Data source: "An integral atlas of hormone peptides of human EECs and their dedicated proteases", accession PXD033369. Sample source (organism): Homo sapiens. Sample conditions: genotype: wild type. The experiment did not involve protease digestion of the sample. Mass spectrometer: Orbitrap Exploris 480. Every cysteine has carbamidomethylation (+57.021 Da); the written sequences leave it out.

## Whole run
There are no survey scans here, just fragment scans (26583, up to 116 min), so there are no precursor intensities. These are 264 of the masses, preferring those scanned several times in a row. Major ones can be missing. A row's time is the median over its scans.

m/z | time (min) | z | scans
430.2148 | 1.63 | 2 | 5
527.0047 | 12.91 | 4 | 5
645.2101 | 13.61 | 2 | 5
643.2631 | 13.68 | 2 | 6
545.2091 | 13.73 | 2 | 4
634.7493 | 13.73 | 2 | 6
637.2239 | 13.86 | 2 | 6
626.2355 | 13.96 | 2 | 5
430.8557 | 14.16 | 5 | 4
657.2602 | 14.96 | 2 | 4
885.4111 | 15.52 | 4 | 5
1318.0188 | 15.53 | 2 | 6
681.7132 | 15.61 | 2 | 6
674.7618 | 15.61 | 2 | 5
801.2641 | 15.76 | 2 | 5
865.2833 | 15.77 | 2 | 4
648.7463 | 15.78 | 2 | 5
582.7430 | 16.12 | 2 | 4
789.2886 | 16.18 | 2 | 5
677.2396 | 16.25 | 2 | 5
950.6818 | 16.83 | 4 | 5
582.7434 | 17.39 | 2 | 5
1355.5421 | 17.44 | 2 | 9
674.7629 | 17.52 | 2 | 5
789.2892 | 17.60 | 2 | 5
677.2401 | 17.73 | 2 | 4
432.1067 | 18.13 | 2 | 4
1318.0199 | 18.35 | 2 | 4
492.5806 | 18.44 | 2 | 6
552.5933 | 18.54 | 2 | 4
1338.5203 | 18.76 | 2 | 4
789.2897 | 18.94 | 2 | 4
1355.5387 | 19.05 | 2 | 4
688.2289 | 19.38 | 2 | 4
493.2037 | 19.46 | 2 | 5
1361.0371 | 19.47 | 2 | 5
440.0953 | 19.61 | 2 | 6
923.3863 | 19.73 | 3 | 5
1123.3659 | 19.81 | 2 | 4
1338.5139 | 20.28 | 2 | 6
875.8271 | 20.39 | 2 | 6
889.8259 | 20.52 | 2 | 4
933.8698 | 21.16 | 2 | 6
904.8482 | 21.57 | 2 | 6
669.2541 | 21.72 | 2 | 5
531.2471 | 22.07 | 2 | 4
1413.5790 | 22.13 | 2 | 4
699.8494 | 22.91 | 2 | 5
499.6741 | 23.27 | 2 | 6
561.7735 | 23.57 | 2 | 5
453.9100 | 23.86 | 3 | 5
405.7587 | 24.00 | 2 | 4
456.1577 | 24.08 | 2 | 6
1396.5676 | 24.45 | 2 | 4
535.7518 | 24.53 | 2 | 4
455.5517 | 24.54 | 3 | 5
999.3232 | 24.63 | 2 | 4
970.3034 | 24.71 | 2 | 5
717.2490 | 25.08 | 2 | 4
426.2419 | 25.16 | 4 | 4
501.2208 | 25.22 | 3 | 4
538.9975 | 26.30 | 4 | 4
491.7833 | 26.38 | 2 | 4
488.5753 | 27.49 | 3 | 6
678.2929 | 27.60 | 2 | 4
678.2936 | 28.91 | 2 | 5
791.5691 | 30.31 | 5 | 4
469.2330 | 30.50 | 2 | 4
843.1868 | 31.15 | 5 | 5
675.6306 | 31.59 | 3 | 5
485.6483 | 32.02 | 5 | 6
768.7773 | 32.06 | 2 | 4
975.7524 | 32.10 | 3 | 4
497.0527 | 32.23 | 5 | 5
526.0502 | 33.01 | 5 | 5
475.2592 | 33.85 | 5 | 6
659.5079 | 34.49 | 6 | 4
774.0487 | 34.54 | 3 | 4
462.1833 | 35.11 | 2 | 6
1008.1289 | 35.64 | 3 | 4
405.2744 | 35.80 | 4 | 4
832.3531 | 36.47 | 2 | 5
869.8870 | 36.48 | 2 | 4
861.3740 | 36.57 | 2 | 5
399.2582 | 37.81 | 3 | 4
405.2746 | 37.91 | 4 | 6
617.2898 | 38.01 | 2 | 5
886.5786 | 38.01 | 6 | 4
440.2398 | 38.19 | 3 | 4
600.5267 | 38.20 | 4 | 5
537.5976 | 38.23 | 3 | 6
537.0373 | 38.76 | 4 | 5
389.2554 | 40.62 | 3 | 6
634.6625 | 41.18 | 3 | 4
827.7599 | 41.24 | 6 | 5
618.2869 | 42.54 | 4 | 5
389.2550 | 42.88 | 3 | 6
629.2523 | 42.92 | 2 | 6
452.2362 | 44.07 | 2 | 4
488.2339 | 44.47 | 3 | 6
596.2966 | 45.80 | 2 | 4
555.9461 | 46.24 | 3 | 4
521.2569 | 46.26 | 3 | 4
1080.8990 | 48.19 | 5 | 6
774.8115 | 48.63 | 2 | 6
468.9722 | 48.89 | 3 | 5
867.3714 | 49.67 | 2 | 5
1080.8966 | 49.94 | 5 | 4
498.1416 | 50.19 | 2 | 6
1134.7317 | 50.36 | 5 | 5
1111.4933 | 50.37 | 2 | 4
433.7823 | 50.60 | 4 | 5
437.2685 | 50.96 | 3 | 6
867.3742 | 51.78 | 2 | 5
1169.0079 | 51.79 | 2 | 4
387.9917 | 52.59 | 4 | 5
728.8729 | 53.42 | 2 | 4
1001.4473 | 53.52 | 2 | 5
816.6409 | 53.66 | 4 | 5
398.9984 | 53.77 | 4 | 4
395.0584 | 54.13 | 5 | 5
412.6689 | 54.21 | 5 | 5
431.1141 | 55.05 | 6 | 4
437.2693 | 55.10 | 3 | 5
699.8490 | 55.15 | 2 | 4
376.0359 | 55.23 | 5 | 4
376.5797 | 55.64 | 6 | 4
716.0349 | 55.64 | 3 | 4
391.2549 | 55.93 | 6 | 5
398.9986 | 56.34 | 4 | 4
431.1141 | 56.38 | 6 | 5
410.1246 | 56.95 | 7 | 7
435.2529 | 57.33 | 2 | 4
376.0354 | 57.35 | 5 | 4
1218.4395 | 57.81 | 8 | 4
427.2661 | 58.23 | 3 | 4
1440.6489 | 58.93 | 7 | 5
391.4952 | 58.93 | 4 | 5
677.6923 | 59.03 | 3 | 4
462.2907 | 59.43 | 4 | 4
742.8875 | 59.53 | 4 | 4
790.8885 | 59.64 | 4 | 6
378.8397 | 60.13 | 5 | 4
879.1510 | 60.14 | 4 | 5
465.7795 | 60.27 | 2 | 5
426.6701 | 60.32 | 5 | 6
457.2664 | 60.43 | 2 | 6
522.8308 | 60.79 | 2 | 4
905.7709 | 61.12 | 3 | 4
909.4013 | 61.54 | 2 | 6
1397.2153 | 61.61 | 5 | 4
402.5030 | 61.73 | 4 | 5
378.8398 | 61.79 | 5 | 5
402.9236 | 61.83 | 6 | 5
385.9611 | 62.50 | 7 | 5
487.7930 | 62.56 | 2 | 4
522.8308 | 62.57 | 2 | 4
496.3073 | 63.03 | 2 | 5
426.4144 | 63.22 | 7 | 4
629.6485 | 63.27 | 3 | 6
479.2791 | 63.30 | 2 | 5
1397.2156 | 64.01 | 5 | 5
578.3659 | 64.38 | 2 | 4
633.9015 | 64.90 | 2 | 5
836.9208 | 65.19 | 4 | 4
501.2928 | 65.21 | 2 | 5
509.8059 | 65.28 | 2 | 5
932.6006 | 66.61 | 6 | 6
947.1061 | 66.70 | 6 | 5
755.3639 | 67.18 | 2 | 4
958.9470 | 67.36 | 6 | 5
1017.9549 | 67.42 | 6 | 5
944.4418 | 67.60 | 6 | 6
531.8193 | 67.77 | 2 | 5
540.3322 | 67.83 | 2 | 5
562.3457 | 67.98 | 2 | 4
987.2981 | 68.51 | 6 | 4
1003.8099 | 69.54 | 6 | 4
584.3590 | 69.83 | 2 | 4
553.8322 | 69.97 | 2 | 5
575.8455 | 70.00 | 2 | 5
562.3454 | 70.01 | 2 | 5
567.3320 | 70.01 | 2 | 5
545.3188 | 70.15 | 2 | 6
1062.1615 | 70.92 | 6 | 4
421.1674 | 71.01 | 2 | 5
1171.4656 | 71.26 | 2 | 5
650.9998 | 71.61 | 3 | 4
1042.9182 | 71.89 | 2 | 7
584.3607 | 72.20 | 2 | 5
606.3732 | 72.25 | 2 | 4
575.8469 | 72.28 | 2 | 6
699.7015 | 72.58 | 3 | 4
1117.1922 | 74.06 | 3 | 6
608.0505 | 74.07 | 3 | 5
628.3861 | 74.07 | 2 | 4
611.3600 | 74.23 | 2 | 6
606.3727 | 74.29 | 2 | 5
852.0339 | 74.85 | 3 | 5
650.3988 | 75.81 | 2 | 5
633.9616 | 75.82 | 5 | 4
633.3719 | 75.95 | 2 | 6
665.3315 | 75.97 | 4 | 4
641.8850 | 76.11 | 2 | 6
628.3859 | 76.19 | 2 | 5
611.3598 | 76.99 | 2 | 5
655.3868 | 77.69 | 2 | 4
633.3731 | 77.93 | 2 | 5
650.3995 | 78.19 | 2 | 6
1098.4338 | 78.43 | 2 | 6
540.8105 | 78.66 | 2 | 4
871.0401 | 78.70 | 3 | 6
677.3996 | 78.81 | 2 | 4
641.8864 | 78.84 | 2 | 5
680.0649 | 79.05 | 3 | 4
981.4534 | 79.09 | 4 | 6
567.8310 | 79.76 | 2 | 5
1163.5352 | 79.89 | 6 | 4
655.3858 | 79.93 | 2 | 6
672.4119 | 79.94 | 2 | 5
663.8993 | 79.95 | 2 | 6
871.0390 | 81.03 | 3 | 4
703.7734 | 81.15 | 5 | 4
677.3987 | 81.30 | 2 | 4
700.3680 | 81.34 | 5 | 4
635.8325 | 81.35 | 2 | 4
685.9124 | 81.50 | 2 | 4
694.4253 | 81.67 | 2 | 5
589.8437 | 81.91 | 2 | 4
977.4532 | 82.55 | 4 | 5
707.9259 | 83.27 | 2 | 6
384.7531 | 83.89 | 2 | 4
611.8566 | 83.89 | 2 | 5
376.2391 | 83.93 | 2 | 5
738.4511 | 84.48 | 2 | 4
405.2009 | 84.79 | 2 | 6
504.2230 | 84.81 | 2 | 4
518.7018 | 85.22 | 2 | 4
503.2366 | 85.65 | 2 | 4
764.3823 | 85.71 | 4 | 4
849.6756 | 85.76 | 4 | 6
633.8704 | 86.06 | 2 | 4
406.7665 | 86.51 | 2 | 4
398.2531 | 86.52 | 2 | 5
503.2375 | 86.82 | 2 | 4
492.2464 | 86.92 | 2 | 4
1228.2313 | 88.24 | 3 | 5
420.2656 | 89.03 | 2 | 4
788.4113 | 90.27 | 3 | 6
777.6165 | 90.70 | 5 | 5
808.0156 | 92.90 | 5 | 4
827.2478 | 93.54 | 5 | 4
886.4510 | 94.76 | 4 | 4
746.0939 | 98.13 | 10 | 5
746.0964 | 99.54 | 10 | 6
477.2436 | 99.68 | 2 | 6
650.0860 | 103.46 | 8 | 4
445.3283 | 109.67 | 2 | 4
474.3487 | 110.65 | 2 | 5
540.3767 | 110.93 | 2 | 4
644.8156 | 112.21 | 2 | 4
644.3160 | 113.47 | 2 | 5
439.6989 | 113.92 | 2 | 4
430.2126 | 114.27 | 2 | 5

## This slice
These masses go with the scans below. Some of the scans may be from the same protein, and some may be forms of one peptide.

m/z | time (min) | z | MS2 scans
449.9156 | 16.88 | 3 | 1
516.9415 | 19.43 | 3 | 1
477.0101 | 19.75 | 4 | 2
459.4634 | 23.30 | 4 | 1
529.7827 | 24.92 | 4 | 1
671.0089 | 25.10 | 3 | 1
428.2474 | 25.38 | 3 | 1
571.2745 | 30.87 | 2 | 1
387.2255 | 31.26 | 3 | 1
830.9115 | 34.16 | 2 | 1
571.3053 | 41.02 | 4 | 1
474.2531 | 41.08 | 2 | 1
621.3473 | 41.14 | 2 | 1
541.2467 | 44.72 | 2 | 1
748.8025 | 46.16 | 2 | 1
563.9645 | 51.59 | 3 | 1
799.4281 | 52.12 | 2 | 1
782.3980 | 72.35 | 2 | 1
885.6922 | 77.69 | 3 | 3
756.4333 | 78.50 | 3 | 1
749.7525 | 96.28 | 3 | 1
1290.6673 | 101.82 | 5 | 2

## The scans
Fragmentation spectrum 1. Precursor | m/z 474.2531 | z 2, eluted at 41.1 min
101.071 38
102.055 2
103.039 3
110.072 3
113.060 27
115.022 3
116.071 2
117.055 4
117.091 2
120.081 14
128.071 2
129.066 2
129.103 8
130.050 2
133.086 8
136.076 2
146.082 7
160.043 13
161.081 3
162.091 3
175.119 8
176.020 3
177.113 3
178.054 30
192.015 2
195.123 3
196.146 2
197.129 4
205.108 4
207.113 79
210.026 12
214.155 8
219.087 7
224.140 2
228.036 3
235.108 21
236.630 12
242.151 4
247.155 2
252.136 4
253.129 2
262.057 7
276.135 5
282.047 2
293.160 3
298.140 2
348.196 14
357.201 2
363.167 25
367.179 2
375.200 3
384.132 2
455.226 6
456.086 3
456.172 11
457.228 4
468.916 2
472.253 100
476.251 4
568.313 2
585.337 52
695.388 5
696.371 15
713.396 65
Shortlist:
* FSQLPAVW	more likely than not
From: T-cell leukemia/lymphoma protein 1B (TCL1B, O95988), if the peptide is right
Peaks accounted for:
101.071 38 immonium Q
102.055 2 ?
103.039 3 ?
110.072 3 ?
113.060 27 ?
115.022 3 ?
116.071 2 ?
117.055 4 ?
117.091 2 ?
120.081 14 immonium F
128.071 2 ?
129.066 2 ?
129.103 8 ?
130.050 2 ?
133.086 8 ?
136.076 2 ?
146.082 7 ?
160.043 13 ?
161.081 3 ?
162.091 3 ?
175.119 8 ?
176.020 3 ?
177.113 3 ?
178.054 30 ?
192.015 2 ?
195.123 3 ?
196.146 2 ?
197.129 4 ?
205.108 4 ?
207.113 79 a2
210.026 12 ?
214.155 8 internal-QL-CO
219.087 7 ?
224.140 2 ?
228.036 3 ?
235.108 21 b2
236.630 12 ?
242.151 4 internal-QL
247.155 2 ?
252.136 4 ?
253.129 2 ?
262.057 7 ?
276.135 5 ?
282.047 2 ?
293.160 3 ?
298.140 2 ?
348.196 14 ?
357.201 2 ?
363.167 25 b3
367.179 2 ?
375.200 3 y3
384.132 2 ?
455.226 6 ?
456.086 3 ?
456.172 11 ?
457.228 4 ?
468.916 2 ?
472.253 100 y4
476.251 4 b4
568.313 2 ?
585.337 52 y5
695.388 5 ?
696.371 15 y6-NH3
713.396 65 y6

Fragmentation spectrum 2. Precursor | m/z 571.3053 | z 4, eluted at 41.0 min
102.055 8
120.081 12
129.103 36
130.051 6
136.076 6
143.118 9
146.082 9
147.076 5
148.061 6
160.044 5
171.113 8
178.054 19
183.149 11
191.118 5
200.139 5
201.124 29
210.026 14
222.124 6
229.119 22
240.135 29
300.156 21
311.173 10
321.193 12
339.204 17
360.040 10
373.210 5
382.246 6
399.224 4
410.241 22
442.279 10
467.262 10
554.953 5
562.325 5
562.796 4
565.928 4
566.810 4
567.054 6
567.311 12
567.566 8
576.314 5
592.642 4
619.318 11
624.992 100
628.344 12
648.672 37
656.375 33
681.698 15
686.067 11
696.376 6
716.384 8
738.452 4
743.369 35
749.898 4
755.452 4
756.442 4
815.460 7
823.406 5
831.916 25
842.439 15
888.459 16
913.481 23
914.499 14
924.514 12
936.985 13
Shortlist:
* (pyro)-QKVAPLGEEFREGARQKVQE	highly likely
From: Apolipoprotein A-I (APOA1, P15497, Bos taurus), a common contaminant
Peaks accounted for:
102.055 8 immonium E
120.081 12 immonium F
129.103 36 ?
130.051 6 y1-H2O
136.076 6 ?
143.118 9 internal-VA-CO
146.082 9 ?
147.076 5 ?
148.061 6 y1
160.044 5 ?
171.113 8 internal-VA
178.054 19 ?
183.149 11 ?
191.118 5 ?
200.139 5 ?
201.124 29 ?
210.026 14 ?
222.124 6 b2-H2O
229.119 22 ?
240.135 29 b2
300.156 21 internal-LGE
311.173 10 ?
321.193 12 b3-H2O
339.204 17 b3
360.040 10 ?
373.210 5 ?
382.246 6 a4
399.224 4 ?
410.241 22 b4
442.279 10 ?
467.262 10 ?
554.953 5 ?
562.325 5 ?
562.796 4 ?
565.928 4 ?
566.810 4 ?
567.054 6 precursor-NH3^4+
567.311 12 ?
567.566 8 ?
576.314 5 ?
592.642 4 y15^3+
619.318 11 ?
624.992 100 y16^3+
628.344 12 ?
648.672 37 y17^3+
656.375 33 ?
681.698 15 y18^3+
686.067 11 ?
696.376 6 ?
716.384 8 ?
738.452 4 ?
743.369 35 ?
749.898 4 ?
755.452 4 ?
756.442 4 ?
815.460 7 ?
823.406 5 y14-NH3^2+
831.916 25 y14^2+
842.439 15 ?
888.459 16 y15^2+
913.481 23 ?
914.499 14 ?
924.514 12 ?
936.985 13 y16^2+

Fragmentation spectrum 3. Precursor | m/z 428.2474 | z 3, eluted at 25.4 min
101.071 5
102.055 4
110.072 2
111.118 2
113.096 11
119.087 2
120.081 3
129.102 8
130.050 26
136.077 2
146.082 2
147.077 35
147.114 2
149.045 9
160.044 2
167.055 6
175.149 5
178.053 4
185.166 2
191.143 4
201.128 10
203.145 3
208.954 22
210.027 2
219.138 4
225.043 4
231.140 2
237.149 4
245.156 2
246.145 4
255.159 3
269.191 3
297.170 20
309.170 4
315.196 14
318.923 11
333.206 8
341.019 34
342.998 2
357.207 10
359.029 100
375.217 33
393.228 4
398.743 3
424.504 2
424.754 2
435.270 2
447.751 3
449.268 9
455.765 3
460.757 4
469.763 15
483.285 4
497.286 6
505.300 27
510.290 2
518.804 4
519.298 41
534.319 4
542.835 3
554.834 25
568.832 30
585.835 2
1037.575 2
Shortlist:
* ARNPRELTVVQ	highly likely
From: Epidermal growth factor receptor kinase substrate 8-like protein 3 (EPS8L3, Q8TE67)
Peaks accounted for:
101.071 5 immonium Q
102.055 4 immonium E
110.072 2 ?
111.118 2 ?
113.096 11 ?
119.087 2 ?
120.081 3 ?
129.102 8 ?
130.050 26 y1-NH3
136.077 2 ?
146.082 2 ?
147.077 35 y1
147.114 2 ?
149.045 9 ?
160.044 2 ?
167.055 6 ?
175.149 5 ?
178.053 4 ?
185.166 2 ?
191.143 4 ?
201.128 10 ?
203.145 3 ?
208.954 22 ?
210.027 2 ?
219.138 4 ?
225.043 4 ?
231.140 2 ?
237.149 4 ?
245.156 2 ?
246.145 4 y2
255.159 3 ?
269.191 3 ?
297.170 20 ?
309.170 4 ?
315.196 14 ?
318.923 11 ?
333.206 8 ?
341.019 34 ?
342.998 2 ?
357.207 10 ?
359.029 100 ?
375.217 33 ?
393.228 4 ?
398.743 3 ?
424.504 2 ?
424.754 2 ?
435.270 2 ?
447.751 3 ?
449.268 9 ?
455.765 3 ?
460.757 4 b8-H2O^2+
469.763 15 b8^2+
483.285 4 ?
497.286 6 ?
505.300 27 ?
510.290 2 b9-H2O^2+
518.804 4 ?
519.298 41 b9^2+
534.319 4 ?
542.835 3 ?
554.834 25 ?
568.832 30 b10^2+
585.835 2 ?
1037.575 2 ?

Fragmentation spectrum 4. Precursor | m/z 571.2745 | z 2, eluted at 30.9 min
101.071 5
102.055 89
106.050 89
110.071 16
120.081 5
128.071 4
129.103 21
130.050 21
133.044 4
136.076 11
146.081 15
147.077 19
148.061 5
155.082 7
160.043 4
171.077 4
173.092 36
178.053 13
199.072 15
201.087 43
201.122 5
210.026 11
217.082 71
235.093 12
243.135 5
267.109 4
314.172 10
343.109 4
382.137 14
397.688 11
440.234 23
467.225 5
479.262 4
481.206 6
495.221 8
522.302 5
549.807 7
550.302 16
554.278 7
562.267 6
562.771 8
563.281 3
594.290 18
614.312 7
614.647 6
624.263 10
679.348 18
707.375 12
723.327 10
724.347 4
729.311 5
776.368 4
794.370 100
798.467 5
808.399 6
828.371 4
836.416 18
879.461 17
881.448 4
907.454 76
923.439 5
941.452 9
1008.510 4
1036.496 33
Shortlist:
* AELVHEDIES	almost certain
From: Epidermal growth factor receptor kinase substrate 8-like protein 2 (EPS8L2, Q9H6S3)
Peaks accounted for:
101.071 5 ?
102.055 89 immonium E
106.050 89 y1
110.071 16 immonium H
120.081 5 ?
128.071 4 ?
129.103 21 ?
130.050 21 ?
133.044 4 ?
136.076 11 ?
146.081 15 ?
147.077 19 ?
148.061 5 ?
155.082 7 ?
160.043 4 ?
171.077 4 ?
173.092 36 a2
178.053 13 ?
199.072 15 ?
201.087 43 b2
201.122 5 ?
210.026 11 ?
217.082 71 y2-H2O
235.093 12 y2
243.135 5 internal-EL
267.109 4 internal-HE
314.172 10 b3
343.109 4 ?
382.137 14 internal-HED
397.688 11 b7^2+
440.234 23 ?
467.225 5 ?
479.262 4 internal-ELVH
481.206 6 internal-VHED
495.221 8 internal-HEDI
522.302 5 a5
549.807 7 ?
550.302 16 b5
554.278 7 ?
562.267 6 precursor-H2O^2+
562.771 8 precursor-H2O^2+ M+1
563.281 3 ?
594.290 18 ?
614.312 7 ?
614.647 6 ?
624.263 10 ?
679.348 18 b6
707.375 12 ?
723.327 10 ?
724.347 4 ?
729.311 5 y6
776.368 4 ?
794.370 100 b7
798.467 5 ?
808.399 6 ?
828.371 4 y7
836.416 18 ?
879.461 17 a8
881.448 4 ?
907.454 76 b8
923.439 5 ?
941.452 9 y8
1008.510 4 ?
1036.496 33 b9

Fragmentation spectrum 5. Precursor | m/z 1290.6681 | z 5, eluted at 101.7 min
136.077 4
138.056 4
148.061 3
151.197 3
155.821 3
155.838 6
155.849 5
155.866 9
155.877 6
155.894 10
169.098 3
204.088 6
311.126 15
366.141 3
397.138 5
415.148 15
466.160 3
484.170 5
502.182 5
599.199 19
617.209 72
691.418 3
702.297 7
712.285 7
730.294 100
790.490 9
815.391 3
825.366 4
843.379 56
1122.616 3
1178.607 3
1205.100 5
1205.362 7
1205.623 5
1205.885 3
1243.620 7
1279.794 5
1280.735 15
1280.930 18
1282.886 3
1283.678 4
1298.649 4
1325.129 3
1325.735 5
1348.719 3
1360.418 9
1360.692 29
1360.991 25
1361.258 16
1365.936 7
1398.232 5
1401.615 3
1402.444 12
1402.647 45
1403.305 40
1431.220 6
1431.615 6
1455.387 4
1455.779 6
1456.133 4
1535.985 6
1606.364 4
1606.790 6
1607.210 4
Shortlist: unknown

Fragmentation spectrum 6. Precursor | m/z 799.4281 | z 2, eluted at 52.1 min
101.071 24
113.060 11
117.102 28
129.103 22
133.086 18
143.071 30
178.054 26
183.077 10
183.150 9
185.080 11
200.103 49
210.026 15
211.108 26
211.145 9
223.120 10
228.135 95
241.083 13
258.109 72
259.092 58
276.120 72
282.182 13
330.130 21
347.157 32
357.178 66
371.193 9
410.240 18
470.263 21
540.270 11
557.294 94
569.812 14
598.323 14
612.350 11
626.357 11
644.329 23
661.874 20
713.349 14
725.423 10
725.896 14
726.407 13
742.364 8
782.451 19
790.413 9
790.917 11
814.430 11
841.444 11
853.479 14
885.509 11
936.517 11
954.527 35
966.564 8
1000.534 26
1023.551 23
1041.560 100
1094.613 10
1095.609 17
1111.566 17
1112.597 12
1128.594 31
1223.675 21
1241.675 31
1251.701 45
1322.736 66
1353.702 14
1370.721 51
Shortlist:
* VQELQDKLSPLAQE	almost certain
From: Apolipoprotein A-I (APOA1, P15497, Bos taurus), a common contaminant
Peaks accounted for:
101.071 24 immonium Q
113.060 11 ?
117.102 28 ?
129.103 22 ?
133.086 18 ?
143.071 30 ?
178.054 26 ?
183.077 10 ?
183.150 9 internal-PL-CO
185.080 11 ?
200.103 49 internal-AQ
210.026 15 ?
211.108 26 b2-NH3
211.145 9 internal-PL
223.120 10 ?
228.135 95 b2
241.083 13 ?
258.109 72 y2-H2O
259.092 58 y2-NH3
276.120 72 y2
282.182 13 internal-PLA
330.130 21 y3-NH3
347.157 32 y3
357.178 66 b3
371.193 9 internal-QEL
410.240 18 internal-PLAQ
470.263 21 b4
540.270 11 y5-NH3
557.294 94 y5
569.812 14 b10^2+
598.323 14 b5
612.350 11 ?
626.357 11 b11^2+
644.329 23 y6
661.874 20 b12^2+
713.349 14 b6
725.423 10 ?
725.896 14 b13^2+
726.407 13 ?
742.364 8 ?
782.451 19 ?
790.413 9 ?
790.917 11 precursor-NH3^2+
814.430 11 ?
841.444 11 b7
853.479 14 ?
885.509 11 y8
936.517 11 b8-H2O
954.527 35 b8
966.564 8 ?
1000.534 26 y9
1023.551 23 b9-H2O
1041.560 100 b9
1094.613 10 ?
1095.609 17 ?
1111.566 17 y10-NH3
1112.597 12 ?
1128.594 31 y10
1223.675 21 y11-H2O
1241.675 31 y11
1251.701 45 b11
1322.736 66 b12
1353.702 14 y12-NH3
1370.721 51 y12

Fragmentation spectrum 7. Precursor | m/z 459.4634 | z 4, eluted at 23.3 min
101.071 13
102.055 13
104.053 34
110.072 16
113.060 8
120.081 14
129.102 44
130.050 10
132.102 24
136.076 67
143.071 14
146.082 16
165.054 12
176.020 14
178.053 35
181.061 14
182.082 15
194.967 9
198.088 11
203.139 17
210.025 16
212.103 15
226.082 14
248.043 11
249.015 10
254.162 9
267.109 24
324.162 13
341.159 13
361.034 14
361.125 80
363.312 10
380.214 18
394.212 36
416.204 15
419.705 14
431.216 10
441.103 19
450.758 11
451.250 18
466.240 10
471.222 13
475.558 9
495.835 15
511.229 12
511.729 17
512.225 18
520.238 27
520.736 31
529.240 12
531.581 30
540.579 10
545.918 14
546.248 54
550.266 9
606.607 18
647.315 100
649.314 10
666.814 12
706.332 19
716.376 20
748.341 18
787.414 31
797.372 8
Shortlist:
* QNPYSRHSSMPRPDY	almost certain
From: Mucin-13 (MUC13, Q9H3R2)
Peaks accounted for:
101.071 13 a1
102.055 13 ?
104.053 34 immonium M
110.072 16 immonium H
113.060 8 ?
120.081 14 ?
129.102 44 ?
130.050 10 ?
132.102 24 ?
136.076 67 immonium Y
143.071 14 ?
146.082 16 ?
165.054 12 ?
176.020 14 ?
178.053 35 ?
181.061 14 ?
182.082 15 y1
194.967 9 ?
198.088 11 ?
203.139 17 ?
210.025 16 ?
212.103 15 ?
226.082 14 b2-NH3
248.043 11 ?
249.015 10 ?
254.162 9 ?
267.109 24 ?
324.162 13 y5^2+
341.159 13 ?
361.034 14 ?
361.125 80 ?
363.312 10 ?
380.214 18 ?
394.212 36 ?
416.204 15 ?
419.705 14 ?
431.216 10 ?
441.103 19 ?
450.758 11 ?
451.250 18 ?
466.240 10 internal-PRPD
471.222 13 ?
475.558 9 ?
495.835 15 ?
511.229 12 ?
511.729 17 ?
512.225 18 ?
520.238 27 b9-H2O^2+
520.736 31 b9-NH3^2+
529.240 12 b9^2+
531.581 30 y13^3+
540.579 10 ?
545.918 14 ?
546.248 54 ?
550.266 9 y4
606.607 18 ?
647.315 100 y5
649.314 10 ?
666.814 12 y11^2+
706.332 19 ?
716.376 20 ?
748.341 18 y12^2+
787.414 31 ?
797.372 8 ?

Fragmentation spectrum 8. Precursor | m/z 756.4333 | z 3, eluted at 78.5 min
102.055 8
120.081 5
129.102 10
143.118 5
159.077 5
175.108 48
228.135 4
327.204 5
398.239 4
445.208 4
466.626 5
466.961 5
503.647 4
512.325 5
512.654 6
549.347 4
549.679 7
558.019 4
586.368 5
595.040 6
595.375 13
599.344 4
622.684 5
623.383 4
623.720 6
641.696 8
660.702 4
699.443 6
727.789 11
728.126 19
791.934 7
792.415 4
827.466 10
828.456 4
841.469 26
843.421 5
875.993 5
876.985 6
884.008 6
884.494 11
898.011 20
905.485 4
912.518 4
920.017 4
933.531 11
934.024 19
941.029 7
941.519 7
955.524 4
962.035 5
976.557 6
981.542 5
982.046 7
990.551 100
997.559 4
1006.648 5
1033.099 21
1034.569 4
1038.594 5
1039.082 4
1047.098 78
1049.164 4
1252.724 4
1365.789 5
Shortlist:
* TGASQGLLDRKEVLGGVIAGGLVG	highly likely
From: Syndecan-1 (SDC1, P18827)
Peaks accounted for:
102.055 8 immonium E
120.081 5 ?
129.102 10 ?
143.118 5 ?
159.077 5 b2
175.108 48 y2
228.135 4 internal-LGG
327.204 5 y4-H2O
398.239 4 ?
445.208 4 b5
466.626 5 ?
466.961 5 ?
503.647 4 ?
512.325 5 ?
512.654 6 ?
549.347 4 ?
549.679 7 ?
558.019 4 ?
586.368 5 ?
595.040 6 ?
595.375 13 ?
599.344 4 ?
622.684 5 ?
623.383 4 ?
623.720 6 ?
641.696 8 ?
660.702 4 ?
699.443 6 ?
727.789 11 ?
728.126 19 ?
791.934 7 b16^2+
792.415 4 ?
827.466 10 ?
828.456 4 ?
841.469 26 b17^2+
843.421 5 b9
875.993 5 ?
876.985 6 ?
884.008 6 ?
884.494 11 ?
898.011 20 b18^2+
905.485 4 ?
912.518 4 ?
920.017 4 ?
933.531 11 b19^2+
934.024 19 ?
941.029 7 ?
941.519 7 ?
955.524 4 ?
962.035 5 b20^2+
976.557 6 ?
981.542 5 b21-H2O^2+
982.046 7 b21-NH3^2+
990.551 100 b21^2+
997.559 4 ?
1006.648 5 ?
1033.099 21 ?
1034.569 4 ?
1038.594 5 ?
1039.082 4 ?
1047.098 78 b22^2+
1049.164 4 ?
1252.724 4 ?
1365.789 5 ?

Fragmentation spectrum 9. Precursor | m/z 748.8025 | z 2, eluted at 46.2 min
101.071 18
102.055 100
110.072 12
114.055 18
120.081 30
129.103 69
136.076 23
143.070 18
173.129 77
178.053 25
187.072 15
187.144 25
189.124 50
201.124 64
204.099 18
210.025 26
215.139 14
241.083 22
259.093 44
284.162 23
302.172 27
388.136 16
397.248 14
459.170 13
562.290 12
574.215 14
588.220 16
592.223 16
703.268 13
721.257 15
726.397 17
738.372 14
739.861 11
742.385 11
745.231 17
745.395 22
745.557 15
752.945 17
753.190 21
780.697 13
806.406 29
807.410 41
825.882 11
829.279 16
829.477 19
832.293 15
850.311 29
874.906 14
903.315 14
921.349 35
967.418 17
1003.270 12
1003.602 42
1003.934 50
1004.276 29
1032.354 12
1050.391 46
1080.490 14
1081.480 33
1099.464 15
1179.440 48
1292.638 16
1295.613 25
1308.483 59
Shortlist:
* EGEFEEEAEEEVA	almost certain
From: Tubulin beta-4B chain (TUBB4B, P68371) (or a close relative)
Peaks accounted for:
101.071 18 ?
102.055 100 a1
110.072 12 ?
114.055 18 ?
120.081 30 immonium F
129.103 69 ?
136.076 23 ?
143.070 18 ?
173.129 77 ?
178.053 25 ?
187.072 15 b2
187.144 25 ?
189.124 50 y2
201.124 64 ?
204.099 18 ?
210.025 26 ?
215.139 14 ?
241.083 22 ?
259.093 44 ?
284.162 23 ?
302.172 27 ?
388.136 16 internal-EEE
397.248 14 ?
459.170 13 internal-EEEA
562.290 12 ?
574.215 14 b5-H2O
588.220 16 ?
592.223 16 b5
703.268 13 ?
721.257 15 ?
726.397 17 ?
738.372 14 ?
739.861 11 ?
742.385 11 ?
745.231 17 ?
745.395 22 ?
745.557 15 ?
752.945 17 ?
753.190 21 ?
780.697 13 ?
806.406 29 ?
807.410 41 ?
825.882 11 ?
829.279 16 ?
829.477 19 ?
832.293 15 ?
850.311 29 b7
874.906 14 ?
903.315 14 ?
921.349 35 b8
967.418 17 ?
1003.270 12 ?
1003.602 42 ?
1003.934 50 ?
1004.276 29 ?
1032.354 12 ?
1050.391 46 b9
1080.490 14 ?
1081.480 33 ?
1099.464 15 ?
1179.440 48 b10
1292.638 16 ?
1295.613 25 ?
1308.483 59 b11

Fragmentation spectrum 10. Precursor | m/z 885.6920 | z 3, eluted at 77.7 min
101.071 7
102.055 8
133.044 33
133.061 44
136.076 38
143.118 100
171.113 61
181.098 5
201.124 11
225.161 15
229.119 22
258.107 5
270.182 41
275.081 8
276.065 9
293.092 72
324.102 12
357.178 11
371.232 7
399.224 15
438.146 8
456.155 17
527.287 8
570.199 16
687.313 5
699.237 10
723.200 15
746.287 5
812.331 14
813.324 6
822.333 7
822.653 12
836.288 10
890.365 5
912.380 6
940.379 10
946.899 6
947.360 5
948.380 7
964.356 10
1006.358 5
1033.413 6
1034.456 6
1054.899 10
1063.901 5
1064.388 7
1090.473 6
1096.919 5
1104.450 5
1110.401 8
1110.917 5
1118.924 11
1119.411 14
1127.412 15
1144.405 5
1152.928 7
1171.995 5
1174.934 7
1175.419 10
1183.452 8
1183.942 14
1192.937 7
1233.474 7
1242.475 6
Shortlist: not identified

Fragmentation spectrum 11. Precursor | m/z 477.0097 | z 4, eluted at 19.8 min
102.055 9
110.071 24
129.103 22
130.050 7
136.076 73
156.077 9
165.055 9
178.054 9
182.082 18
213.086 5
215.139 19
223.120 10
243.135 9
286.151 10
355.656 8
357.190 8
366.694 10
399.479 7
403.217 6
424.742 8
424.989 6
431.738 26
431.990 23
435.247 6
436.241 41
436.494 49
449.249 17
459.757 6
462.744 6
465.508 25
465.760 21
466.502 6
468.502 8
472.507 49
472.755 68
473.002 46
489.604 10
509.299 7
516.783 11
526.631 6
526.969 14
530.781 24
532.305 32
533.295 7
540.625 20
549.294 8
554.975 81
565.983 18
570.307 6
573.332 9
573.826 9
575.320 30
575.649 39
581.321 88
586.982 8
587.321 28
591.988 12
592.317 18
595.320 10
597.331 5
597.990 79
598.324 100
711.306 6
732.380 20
Shortlist:
* (ac)-SRPSSRAIYLHRKEY	almost certain
From: Epidermal growth factor receptor kinase substrate 8-like protein 3 (EPS8L3, Q8TE67)
Peaks accounted for:
102.055 9 a1
110.071 24 immonium H
129.103 22 ?
130.050 7 b1
136.076 73 immonium Y
156.077 9 ?
165.055 9 ?
178.054 9 ?
182.082 18 y1
213.086 5 ?
215.139 19 ?
223.120 10 ?
243.135 9 ?
286.151 10 b2
355.656 8 ?
357.190 8 b6^2+
366.694 10 y5^2+
399.479 7 ?
403.217 6 ?
424.742 8 ?
424.989 6 ?
431.738 26 ?
431.990 23 ?
435.247 6 ?
436.241 41 ?
436.494 49 ?
449.249 17 b8^2+
459.757 6 ?
462.744 6 ?
465.508 25 ?
465.760 21 ?
466.502 6 ?
468.502 8 ?
472.507 49 precursor-H2O^4+
472.755 68 precursor-NH3^4+
473.002 46 precursor-NH3^4+ M+1
489.604 10 b12^3+
509.299 7 ?
516.783 11 ?
526.631 6 ?
526.969 14 ?
530.781 24 b9^2+
532.305 32 b13^3+
533.295 7 ?
540.625 20 y13^3+
549.294 8 ?
554.975 81 ?
565.983 18 ?
570.307 6 ?
573.332 9 ?
573.826 9 ?
575.320 30 b14^3+
575.649 39 ?
581.321 88 ?
586.982 8 ?
587.321 28 b10^2+
591.988 12 ?
592.317 18 ?
595.320 10 y4
597.331 5 ?
597.990 79 ?
598.324 100 ?
711.306 6 ?
732.380 20 y5

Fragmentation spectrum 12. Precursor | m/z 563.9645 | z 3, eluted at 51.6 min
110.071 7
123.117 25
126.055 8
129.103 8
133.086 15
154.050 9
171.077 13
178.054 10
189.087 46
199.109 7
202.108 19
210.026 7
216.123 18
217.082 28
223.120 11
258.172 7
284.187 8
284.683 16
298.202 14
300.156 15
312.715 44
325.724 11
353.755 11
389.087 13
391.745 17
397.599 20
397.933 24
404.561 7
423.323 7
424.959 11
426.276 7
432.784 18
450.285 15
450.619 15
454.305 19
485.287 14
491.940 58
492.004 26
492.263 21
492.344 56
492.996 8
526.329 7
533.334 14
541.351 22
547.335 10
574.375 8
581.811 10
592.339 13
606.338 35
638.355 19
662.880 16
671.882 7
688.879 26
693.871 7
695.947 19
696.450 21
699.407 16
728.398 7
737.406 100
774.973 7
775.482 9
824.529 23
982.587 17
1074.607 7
Shortlist:
* SEPTLLQHRVEHLM	highly likely
From: Epidermal growth factor receptor kinase substrate 8-like protein 3 (EPS8L3, Q8TE67)
Peaks accounted for:
110.071 7 immonium H
123.117 25 ?
126.055 8 ?
129.103 8 ?
133.086 15 ?
154.050 9 ?
171.077 13 ?
178.054 10 ?
189.087 46 a2
199.109 7 ?
202.108 19 ?
210.026 7 ?
216.123 18 ?
217.082 28 b2
223.120 11 ?
258.172 7 ?
284.187 8 ?
284.683 16 ?
298.202 14 ?
300.156 15 ?
312.715 44 ?
325.724 11 ?
353.755 11 ?
389.087 13 ?
391.745 17 ?
397.599 20 ?
397.933 24 ?
404.561 7 ?
423.323 7 ?
424.959 11 ?
426.276 7 ?
432.784 18 ?
450.285 15 ?
450.619 15 ?
454.305 19 ?
485.287 14 ?
491.940 58 y12^3+
492.004 26 ?
492.263 21 ?
492.344 56 ?
492.996 8 ?
526.329 7 ?
533.334 14 ?
541.351 22 ?
547.335 10 ?
574.375 8 ?
581.811 10 y9^2+
592.339 13 ?
606.338 35 ?
638.355 19 y10^2+
662.880 16 ?
671.882 7 ?
688.879 26 y11^2+
693.871 7 ?
695.947 19 ?
696.450 21 ?
699.407 16 ?
728.398 7 y12-H2O^2+
737.406 100 y12^2+
774.973 7 ?
775.482 9 ?
824.529 23 ?
982.587 17 ?
1074.607 7 ?

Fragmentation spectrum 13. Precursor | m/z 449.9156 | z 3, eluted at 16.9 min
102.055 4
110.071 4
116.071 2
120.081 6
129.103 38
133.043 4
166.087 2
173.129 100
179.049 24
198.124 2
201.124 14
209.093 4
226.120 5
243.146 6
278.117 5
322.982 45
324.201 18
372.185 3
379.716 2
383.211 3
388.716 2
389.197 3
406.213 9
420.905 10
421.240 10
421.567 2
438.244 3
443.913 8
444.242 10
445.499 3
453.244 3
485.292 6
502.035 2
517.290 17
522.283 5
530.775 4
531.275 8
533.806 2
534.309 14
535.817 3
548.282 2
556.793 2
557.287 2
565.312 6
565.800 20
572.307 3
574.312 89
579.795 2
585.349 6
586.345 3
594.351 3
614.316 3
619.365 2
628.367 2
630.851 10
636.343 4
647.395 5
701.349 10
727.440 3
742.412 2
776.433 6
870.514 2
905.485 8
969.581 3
Shortlist:
* SLNKEELKKVC	almost certain
From: Epidermal growth factor receptor kinase substrate 8-like protein 2 (EPS8L2, Q9H6S3)
Peaks accounted for:
102.055 4 immonium E
110.071 4 ?
116.071 2 ?
120.081 6 ?
129.103 38 ?
133.043 4 immonium C(cam)
166.087 2 ?
173.129 100 a2
179.049 24 y1
198.124 2 ?
201.124 14 b2
209.093 4 ?
226.120 5 ?
243.146 6 internal-NK
278.117 5 y2
322.982 45 ?
324.201 18 y5^2+
372.185 3 ?
379.716 2 y6-H2O^2+
383.211 3 y9^3+
388.716 2 ?
389.197 3 ?
406.213 9 y3
420.905 10 y10^3+
421.240 10 y10^3+ M+1
421.567 2 ?
438.244 3 ?
443.913 8 precursor-H2O^3+
444.242 10 precursor-NH3^3+
445.499 3 ?
453.244 3 y7^2+
485.292 6 ?
502.035 2 ?
517.290 17 y8^2+
522.283 5 ?
530.775 4 ?
531.275 8 ?
533.806 2 ?
534.309 14 y4
535.817 3 b9^2+
548.282 2 ?
556.793 2 ?
557.287 2 ?
565.312 6 y9-H2O^2+
565.800 20 y9-NH3^2+
572.307 3 b5
574.312 89 y9^2+
579.795 2 ?
585.349 6 b10^2+
586.345 3 ?
594.351 3 ?
614.316 3 ?
619.365 2 ?
628.367 2 ?
630.851 10 y10^2+
636.343 4 ?
647.395 5 y5
701.349 10 b6
727.440 3 ?
742.412 2 ?
776.433 6 y6
870.514 2 ?
905.485 8 y7
969.581 3 ?

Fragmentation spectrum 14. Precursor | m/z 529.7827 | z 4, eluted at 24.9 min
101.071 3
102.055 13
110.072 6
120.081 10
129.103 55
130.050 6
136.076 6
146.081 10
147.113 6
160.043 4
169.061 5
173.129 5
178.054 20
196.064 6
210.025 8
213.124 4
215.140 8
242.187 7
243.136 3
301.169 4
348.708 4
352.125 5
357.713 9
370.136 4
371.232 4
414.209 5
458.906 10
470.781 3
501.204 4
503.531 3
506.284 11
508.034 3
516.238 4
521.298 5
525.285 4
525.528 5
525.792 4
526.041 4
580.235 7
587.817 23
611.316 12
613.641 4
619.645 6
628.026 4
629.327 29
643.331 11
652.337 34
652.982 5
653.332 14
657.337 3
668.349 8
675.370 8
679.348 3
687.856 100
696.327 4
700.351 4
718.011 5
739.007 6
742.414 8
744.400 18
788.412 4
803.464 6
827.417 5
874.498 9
Shortlist:
* LKEGGGSLAEYHAKASEQLK	almost certain
From: Apolipoprotein A-I (APOA1, P15497, Bos taurus), a common contaminant
Peaks accounted for:
101.071 3 immonium Q
102.055 13 immonium E
110.072 6 immonium H
120.081 10 ?
129.103 55 y1-H2O
130.050 6 ?
136.076 6 immonium Y
146.081 10 ?
147.113 6 y1
160.043 4 ?
169.061 5 ?
173.129 5 ?
178.054 20 ?
196.064 6 ?
210.025 8 ?
213.124 4 ?
215.140 8 ?
242.187 7 b2
243.136 3 ?
301.169 4 ?
348.708 4 ?
352.125 5 ?
357.713 9 ?
370.136 4 ?
371.232 4 b3
414.209 5 ?
458.906 10 y12^3+
470.781 3 ?
501.204 4 ?
503.531 3 ?
506.284 11 y9^2+
508.034 3 ?
516.238 4 ?
521.298 5 ?
525.285 4 precursor-H2O^4+
525.528 5 precursor-NH3^4+
525.792 4 ?
526.041 4 ?
580.235 7 ?
587.817 23 y10^2+
611.316 12 b7-H2O
613.641 4 ?
619.645 6 b18^3+
628.026 4 ?
629.327 29 b7
643.331 11 y11-H2O^2+
652.337 34 y11^2+
652.982 5 ?
653.332 14 ?
657.337 3 ?
668.349 8 y19^3+
675.370 8 y6
679.348 3 y12-NH3^2+
687.856 100 y12^2+
696.327 4 ?
700.351 4 ?
718.011 5 ?
739.007 6 ?
742.414 8 b8
744.400 18 y13^2+
788.412 4 ?
803.464 6 y7
827.417 5 ?
874.498 9 y8

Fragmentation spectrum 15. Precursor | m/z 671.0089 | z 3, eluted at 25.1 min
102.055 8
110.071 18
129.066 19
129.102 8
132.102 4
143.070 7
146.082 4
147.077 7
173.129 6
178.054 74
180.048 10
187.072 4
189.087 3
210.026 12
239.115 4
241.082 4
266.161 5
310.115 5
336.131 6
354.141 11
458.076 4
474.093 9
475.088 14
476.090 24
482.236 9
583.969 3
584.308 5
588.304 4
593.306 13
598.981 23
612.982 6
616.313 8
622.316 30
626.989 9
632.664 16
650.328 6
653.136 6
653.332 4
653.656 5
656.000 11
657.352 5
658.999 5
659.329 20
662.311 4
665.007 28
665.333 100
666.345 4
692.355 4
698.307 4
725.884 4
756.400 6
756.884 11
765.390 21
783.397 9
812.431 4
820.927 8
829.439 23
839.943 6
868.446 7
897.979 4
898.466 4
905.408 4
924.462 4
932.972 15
Shortlist:
* EELRHHFRIEFAVAEGA	more likely than not
From: Serine/threonine-protein kinase N2 (PKN2, Q16513), if the peptide is right
Peaks accounted for:
102.055 8 a1
110.071 18 immonium H
129.066 19 y2-H2O
129.102 8 ?
132.102 4 ?
143.070 7 ?
146.082 4 ?
147.077 7 y2
173.129 6 ?
178.054 74 ?
180.048 10 ?
187.072 4 ?
189.087 3 ?
210.026 12 ?
239.115 4 ?
241.082 4 b2-H2O
266.161 5 ?
310.115 5 ?
336.131 6 ?
354.141 11 ?
458.076 4 ?
474.093 9 ?
475.088 14 ?
476.090 24 ?
482.236 9 ?
583.969 3 ?
584.308 5 ?
588.304 4 ?
593.306 13 ?
598.981 23 ?
612.982 6 ?
616.313 8 ?
622.316 30 ?
626.989 9 ?
632.664 16 ?
650.328 6 ?
653.136 6 ?
653.332 4 ?
653.656 5 ?
656.000 11 ?
657.352 5 ?
658.999 5 ?
659.329 20 ?
662.311 4 ?
665.007 28 precursor-H2O^3+
665.333 100 b5
666.345 4 ?
692.355 4 ?
698.307 4 ?
725.884 4 ?
756.400 6 ?
756.884 11 ?
765.390 21 ?
783.397 9 b12^2+
812.431 4 ?
820.927 8 ?
829.439 23 ?
839.943 6 ?
868.446 7 b14^2+
897.979 4 ?
898.466 4 ?
905.408 4 ?
924.462 4 b15-NH3^2+
932.972 15 b15^2+

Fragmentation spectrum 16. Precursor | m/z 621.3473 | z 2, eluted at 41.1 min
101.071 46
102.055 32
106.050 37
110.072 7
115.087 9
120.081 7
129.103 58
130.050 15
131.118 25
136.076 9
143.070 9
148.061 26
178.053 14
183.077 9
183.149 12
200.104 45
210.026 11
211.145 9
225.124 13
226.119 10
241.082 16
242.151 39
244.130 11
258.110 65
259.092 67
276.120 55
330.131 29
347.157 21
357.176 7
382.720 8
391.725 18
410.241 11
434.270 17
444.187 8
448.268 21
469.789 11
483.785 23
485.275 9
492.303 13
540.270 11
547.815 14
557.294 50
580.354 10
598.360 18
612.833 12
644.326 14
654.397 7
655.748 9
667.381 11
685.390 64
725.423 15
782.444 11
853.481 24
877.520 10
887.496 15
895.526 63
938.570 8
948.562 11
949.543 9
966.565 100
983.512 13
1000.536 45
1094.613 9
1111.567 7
Against scan 6, this peptide measures about 356.16 Da lighter. Recurring here: scan 6's y2, y3, y5, y6 and y9. Shifted by that mass, divided by the ion's charge: scan 6's b7 to 485.275 (b4 here), b8 to 598.360 (b5 here), b9 to 685.390 (b6 here), b10^2+ to 391.725 (b7^2+ here), b11 to 895.526 (b8 here).
Shortlist:
* LQDKLSPLAQE	highly likely
From: Apolipoprotein A-I (APOA1, P15497, Bos taurus), a common contaminant
Peaks accounted for:
101.071 46 immonium Q
102.055 32 immonium E
106.050 37 ?
110.072 7 ?
115.087 9 ?
120.081 7 ?
129.103 58 ?
130.050 15 y1-H2O
131.118 25 ?
136.076 9 ?
143.070 9 ?
148.061 26 y1
178.053 14 ?
183.077 9 ?
183.149 12 internal-PL-CO
200.104 45 internal-AQ
210.026 11 ?
211.145 9 internal-PL
225.124 13 b2-NH3
226.119 10 ?
241.082 16 ?
242.151 39 b2
244.130 11 internal-DK
258.110 65 y2-H2O
259.092 67 y2-NH3
276.120 55 y2
330.131 29 y3-NH3
347.157 21 y3
357.176 7 b3
382.720 8 b7-H2O^2+
391.725 18 b7^2+
410.241 11 internal-PLAQ
434.270 17 ?
444.187 8 ?
448.268 21 b8^2+
469.789 11 ?
483.785 23 b9^2+
485.275 9 b4
492.303 13 ?
540.270 11 y5-NH3
547.815 14 b10^2+
557.294 50 y5
580.354 10 ?
598.360 18 b5
612.833 12 precursor-NH3^2+
644.326 14 y6
654.397 7 ?
655.748 9 ?
667.381 11 b6-H2O
685.390 64 b6
725.423 15 ?
782.444 11 b7
853.481 24 ?
877.520 10 b8-H2O
887.496 15 ?
895.526 63 b8
938.570 8 a9
948.562 11 b9-H2O
949.543 9 b9-NH3
966.565 100 b9
983.512 13 y9-NH3
1000.536 45 y9
1094.613 9 b10
1111.567 7 y10-NH3

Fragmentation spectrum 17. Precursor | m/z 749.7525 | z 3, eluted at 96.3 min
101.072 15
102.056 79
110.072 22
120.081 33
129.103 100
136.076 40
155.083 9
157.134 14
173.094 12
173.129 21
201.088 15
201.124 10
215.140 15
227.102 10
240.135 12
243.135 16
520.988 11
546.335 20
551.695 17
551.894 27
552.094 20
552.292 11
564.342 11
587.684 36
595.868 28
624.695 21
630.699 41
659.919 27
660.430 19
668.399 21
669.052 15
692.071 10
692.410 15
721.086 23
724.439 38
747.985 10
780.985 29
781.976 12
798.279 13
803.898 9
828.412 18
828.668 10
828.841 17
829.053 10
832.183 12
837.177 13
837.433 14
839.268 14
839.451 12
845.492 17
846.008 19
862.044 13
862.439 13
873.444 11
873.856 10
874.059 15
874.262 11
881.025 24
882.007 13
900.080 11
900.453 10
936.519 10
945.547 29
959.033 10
Shortlist: unknown

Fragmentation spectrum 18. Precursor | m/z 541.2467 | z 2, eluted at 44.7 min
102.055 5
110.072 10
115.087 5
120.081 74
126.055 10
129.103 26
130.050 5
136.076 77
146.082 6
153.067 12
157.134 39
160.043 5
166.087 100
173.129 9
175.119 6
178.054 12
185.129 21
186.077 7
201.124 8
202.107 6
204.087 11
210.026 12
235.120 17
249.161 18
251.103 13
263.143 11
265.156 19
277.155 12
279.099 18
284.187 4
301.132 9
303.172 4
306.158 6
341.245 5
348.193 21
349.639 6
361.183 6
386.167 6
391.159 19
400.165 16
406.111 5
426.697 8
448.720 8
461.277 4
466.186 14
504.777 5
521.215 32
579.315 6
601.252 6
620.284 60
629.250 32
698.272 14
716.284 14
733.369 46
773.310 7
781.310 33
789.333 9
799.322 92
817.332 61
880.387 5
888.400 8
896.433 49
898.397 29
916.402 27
Shortlist: not identified

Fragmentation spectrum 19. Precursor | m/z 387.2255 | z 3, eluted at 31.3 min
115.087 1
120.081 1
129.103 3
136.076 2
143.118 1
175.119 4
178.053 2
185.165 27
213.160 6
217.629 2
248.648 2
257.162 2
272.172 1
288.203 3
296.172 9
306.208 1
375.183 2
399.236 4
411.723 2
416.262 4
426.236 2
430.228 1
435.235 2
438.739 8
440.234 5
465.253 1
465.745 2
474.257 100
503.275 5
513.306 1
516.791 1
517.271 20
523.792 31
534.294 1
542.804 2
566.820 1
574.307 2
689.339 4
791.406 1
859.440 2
Shortlist:
* LVAGIDRYPR	almost certain
From: Large ribosomal subunit protein eL27 (RPL27, P61353)
Peaks accounted for:
115.087 1 ?
120.081 1 ?
129.103 3 ?
136.076 2 immonium Y
143.118 1 ?
175.119 4 y1
178.053 2 ?
185.165 27 a2
213.160 6 b2
217.629 2 ?
248.648 2 ?
257.162 2 ?
272.172 1 y2
288.203 3 ?
296.172 9 y4^2+
306.208 1 ?
375.183 2 ?
399.236 4 ?
411.723 2 ?
416.262 4 ?
426.236 2 ?
430.228 1 y7-NH3^2+
435.235 2 y3
438.739 8 y7^2+
440.234 5 ?
465.253 1 y8-H2O^2+
465.745 2 y8-NH3^2+
474.257 100 y8^2+
503.275 5 ?
513.306 1 ?
516.791 1 ?
517.271 20 ?
523.792 31 y9^2+
534.294 1 ?
542.804 2 ?
566.820 1 ?
574.307 2 y4-NH3
689.339 4 y5-NH3
791.406 1 ?
859.440 2 y7-NH3

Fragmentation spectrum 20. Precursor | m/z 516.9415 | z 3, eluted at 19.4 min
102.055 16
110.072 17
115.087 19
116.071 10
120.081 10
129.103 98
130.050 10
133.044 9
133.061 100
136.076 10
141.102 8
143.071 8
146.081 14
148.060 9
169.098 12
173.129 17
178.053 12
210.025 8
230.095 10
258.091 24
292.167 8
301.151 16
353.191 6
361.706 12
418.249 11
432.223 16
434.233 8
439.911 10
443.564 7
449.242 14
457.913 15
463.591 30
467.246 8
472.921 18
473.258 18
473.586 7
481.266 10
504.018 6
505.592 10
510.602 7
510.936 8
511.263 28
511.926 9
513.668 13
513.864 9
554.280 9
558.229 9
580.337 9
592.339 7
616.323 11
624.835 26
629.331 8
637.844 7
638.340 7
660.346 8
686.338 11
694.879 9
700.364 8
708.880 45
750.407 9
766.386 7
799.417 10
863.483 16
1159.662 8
Shortlist:
* KYKCGLIKPCPAN	almost certain
From: Protein FAM3D (FAM3D, Q96BQ1)
Peaks accounted for:
102.055 16 ?
110.072 17 ?
115.087 19 ?
116.071 10 ?
120.081 10 ?
129.103 98 ?
130.050 10 ?
133.044 9 immonium C(cam)
133.061 100 y1
136.076 10 immonium Y
141.102 8 ?
143.071 8 ?
146.081 14 ?
148.060 9 ?
169.098 12 ?
173.129 17 ?
178.053 12 ?
210.025 8 ?
230.095 10 ?
258.091 24 ?
292.167 8 b2
301.151 16 y3
353.191 6 ?
361.706 12 ?
418.249 11 ?
432.223 16 ?
434.233 8 ?
439.911 10 ?
443.564 7 ?
449.242 14 ?
457.913 15 ?
463.591 30 ?
467.246 8 ?
472.921 18 ?
473.258 18 ?
473.586 7 ?
481.266 10 ?
504.018 6 ?
505.592 10 ?
510.602 7 ?
510.936 8 precursor-H2O^3+
511.263 28 precursor-NH3^3+
511.926 9 ?
513.668 13 ?
513.864 9 ?
554.280 9 ?
558.229 9 ?
580.337 9 ?
592.339 7 ?
616.323 11 b10-NH3^2+
624.835 26 b10^2+
629.331 8 y11^2+
637.844 7 ?
638.340 7 ?
660.346 8 ?
686.338 11 ?
694.879 9 ?
700.364 8 b12-NH3^2+
708.880 45 b12^2+
750.407 9 ?
766.386 7 ?
799.417 10 y7
863.483 16 b7
1159.662 8 ?

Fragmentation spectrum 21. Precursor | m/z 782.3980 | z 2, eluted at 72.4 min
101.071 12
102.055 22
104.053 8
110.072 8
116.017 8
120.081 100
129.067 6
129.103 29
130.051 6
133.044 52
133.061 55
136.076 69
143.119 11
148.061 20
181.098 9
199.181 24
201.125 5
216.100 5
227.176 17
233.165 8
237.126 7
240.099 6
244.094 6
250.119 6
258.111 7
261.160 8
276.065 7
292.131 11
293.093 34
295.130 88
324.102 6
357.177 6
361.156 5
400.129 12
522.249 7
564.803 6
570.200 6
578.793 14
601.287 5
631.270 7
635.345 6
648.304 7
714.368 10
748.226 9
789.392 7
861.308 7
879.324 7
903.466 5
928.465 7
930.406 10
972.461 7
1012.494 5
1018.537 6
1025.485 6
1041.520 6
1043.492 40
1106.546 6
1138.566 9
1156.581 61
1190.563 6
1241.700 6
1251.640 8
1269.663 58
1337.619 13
Shortlist:
* LLAEEKDEDLLFE	almost certain
From: V-type proton ATPase subunit D (ATP6V1D, Q9Y5K8)
Peaks accounted for:
101.071 12 ?
102.055 22 immonium E
104.053 8 ?
110.072 8 ?
116.017 8 ?
120.081 100 immonium F
129.067 6 ?
129.103 29 ?
130.051 6 y1-H2O
133.044 52 ?
133.061 55 ?
136.076 69 ?
143.119 11 ?
148.061 20 y1
181.098 9 ?
199.181 24 a2
201.125 5 ?
216.100 5 ?
227.176 17 b2
233.165 8 internal-LF-CO
237.126 7 ?
240.099 6 ?
244.094 6 ?
250.119 6 ?
258.111 7 ?
261.160 8 internal-LF
276.065 7 ?
292.131 11 ?
293.093 34 ?
295.130 88 y2
324.102 6 ?
357.177 6 ?
361.156 5 ?
400.129 12 ?
522.249 7 b9^2+
564.803 6 ?
570.200 6 ?
578.793 14 b10^2+
601.287 5 ?
631.270 7 ?
635.345 6 ?
648.304 7 ?
714.368 10 ?
748.226 9 ?
789.392 7 ?
861.308 7 ?
879.324 7 ?
903.466 5 ?
928.465 7 b8
930.406 10 ?
972.461 7 ?
1012.494 5 ?
1018.537 6 ?
1025.485 6 b9-H2O
1041.520 6 ?
1043.492 40 b9
1106.546 6 ?
1138.566 9 b10-H2O
1156.581 61 b10
1190.563 6 ?
1241.700 6 ?
1251.640 8 ?
1269.663 58 b11
1337.619 13 y11

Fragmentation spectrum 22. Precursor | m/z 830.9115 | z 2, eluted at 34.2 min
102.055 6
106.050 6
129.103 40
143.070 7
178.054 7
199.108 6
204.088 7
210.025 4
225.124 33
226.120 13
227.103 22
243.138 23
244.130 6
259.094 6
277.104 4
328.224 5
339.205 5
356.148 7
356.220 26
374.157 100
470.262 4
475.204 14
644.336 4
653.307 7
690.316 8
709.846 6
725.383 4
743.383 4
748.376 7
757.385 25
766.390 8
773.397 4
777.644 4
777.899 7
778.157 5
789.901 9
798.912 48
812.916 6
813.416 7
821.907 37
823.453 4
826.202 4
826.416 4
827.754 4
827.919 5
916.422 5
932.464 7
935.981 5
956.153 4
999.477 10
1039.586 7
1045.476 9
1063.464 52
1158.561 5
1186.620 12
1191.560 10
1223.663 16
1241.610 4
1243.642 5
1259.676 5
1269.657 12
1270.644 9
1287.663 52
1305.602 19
Shortlist:
* (ac)-SLLNKPKSEM(ox)TPEE	almost certain
From: Small nuclear ribonucleoprotein Sm D2 (SNRPD2, P62316)
Peaks accounted for:
102.055 6 a1
106.050 6 ?
129.103 40 ?
143.070 7 ?
178.054 7 ?
199.108 6 internal-TP
204.088 7 ?
210.025 4 ?
225.124 33 b2-H2O
226.120 13 ?
227.103 22 internal-PE
243.138 23 ?
244.130 6 ?
259.094 6 y2-H2O
277.104 4 y2
328.224 5 a3
339.205 5 ?
356.148 7 y3-H2O
356.220 26 b3
374.157 100 y3
470.262 4 b4
475.204 14 y4
644.336 4 b11^2+
653.307 7 y11^2+
690.316 8 internal-PKSEM(ox)T
709.846 6 y12^2+
725.383 4 ?
743.383 4 ?
748.376 7 b13-H2O^2+
757.385 25 b13^2+
766.390 8 y13^2+
773.397 4 ?
777.644 4 ?
777.899 7 ?
778.157 5 ?
789.901 9 ?
798.912 48 precursor-CH4SO^2+
812.916 6 ?
813.416 7 ?
821.907 37 precursor-H2O^2+
823.453 4 ?
826.202 4 ?
826.416 4 ?
827.754 4 ?
827.919 5 ?
916.422 5 ?
932.464 7 ?
935.981 5 ?
956.153 4 ?
999.477 10 ?
1039.586 7 b9
1045.476 9 ?
1063.464 52 y9
1158.561 5 ?
1186.620 12 b10
1191.560 10 y10
1223.663 16 b11-CH4SO
1241.610 4 y11-CH4SO
1243.642 5 ?
1259.676 5 a11
1269.657 12 b11-H2O
1270.644 9 b11-NH3
1287.663 52 b11
1305.602 19 y11

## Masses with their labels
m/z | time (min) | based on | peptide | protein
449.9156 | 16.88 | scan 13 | SLNKEELKKVC | EPS8L2
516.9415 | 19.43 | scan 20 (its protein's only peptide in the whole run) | KYKCGLIKPCPAN | FAM3D (rests on one peptide)
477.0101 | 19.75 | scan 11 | (ac)-SRPSSRAIYLHRKEY | EPS8L3
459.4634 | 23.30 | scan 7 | QNPYSRHSSMPRPDY | MUC13
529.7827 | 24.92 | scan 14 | LKEGGGSLAEYHAKASEQLK | APOA1 of Bos taurus, a contaminant
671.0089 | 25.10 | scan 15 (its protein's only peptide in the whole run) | EELRHHFRIEFAVAEGA (uncertain) | PKN2, if the peptide is right (rests on one peptide)
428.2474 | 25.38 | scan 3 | ARNPRELTVVQ | EPS8L3
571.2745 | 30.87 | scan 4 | AELVHEDIES | EPS8L2
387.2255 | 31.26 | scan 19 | LVAGIDRYPR | RPL27
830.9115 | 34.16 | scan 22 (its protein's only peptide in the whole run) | (ac)-SLLNKPKSEM(ox)TPEE | SNRPD2 (rests on one peptide)
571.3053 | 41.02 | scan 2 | (pyro)-QKVAPLGEEFREGARQKVQE | APOA1 of Bos taurus, a contaminant
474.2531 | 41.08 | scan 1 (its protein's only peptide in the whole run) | FSQLPAVW (uncertain) | TCL1B, if the peptide is right (rests on one peptide)
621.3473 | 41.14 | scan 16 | LQDKLSPLAQE | APOA1 of Bos taurus, a contaminant
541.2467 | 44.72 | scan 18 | no label | -
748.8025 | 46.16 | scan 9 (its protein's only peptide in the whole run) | EGEFEEEAEEEVA | TUBB4B (or a close relative) (rests on one peptide)
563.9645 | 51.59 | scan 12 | SEPTLLQHRVEHLM | EPS8L3
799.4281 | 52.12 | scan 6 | VQELQDKLSPLAQE | APOA1 of Bos taurus, a contaminant
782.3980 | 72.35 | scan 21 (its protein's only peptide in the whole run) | LLAEEKDEDLLFE | ATP6V1D (rests on one peptide)
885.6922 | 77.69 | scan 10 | no label | -
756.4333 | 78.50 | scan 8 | TGASQGLLDRKEVLGGVIAGGLVG | SDC1
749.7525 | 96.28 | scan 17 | no label | -
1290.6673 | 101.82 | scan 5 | no label | -

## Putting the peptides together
- Scans 2, 6, 14 and 16: 4 peptides of Apolipoprotein A-I (APOA1, P15497, Bos taurus), a common contaminant. These scans cover residues 140-170 and 204-223 of its 265 residues.
- Scans 3, 11 and 12: 3 peptides of Epidermal growth factor receptor kinase substrate 8-like protein 3 (EPS8L3, Q8TE67). These scans cover residues 2-16, 22-35 and 463-473 of its 593 residues.
- Scans 4 and 13: 2 peptides of Epidermal growth factor receptor kinase substrate 8-like protein 2 (EPS8L2, Q9H6S3). These scans cover residues 160-169 and 660-670 of its 715 residues.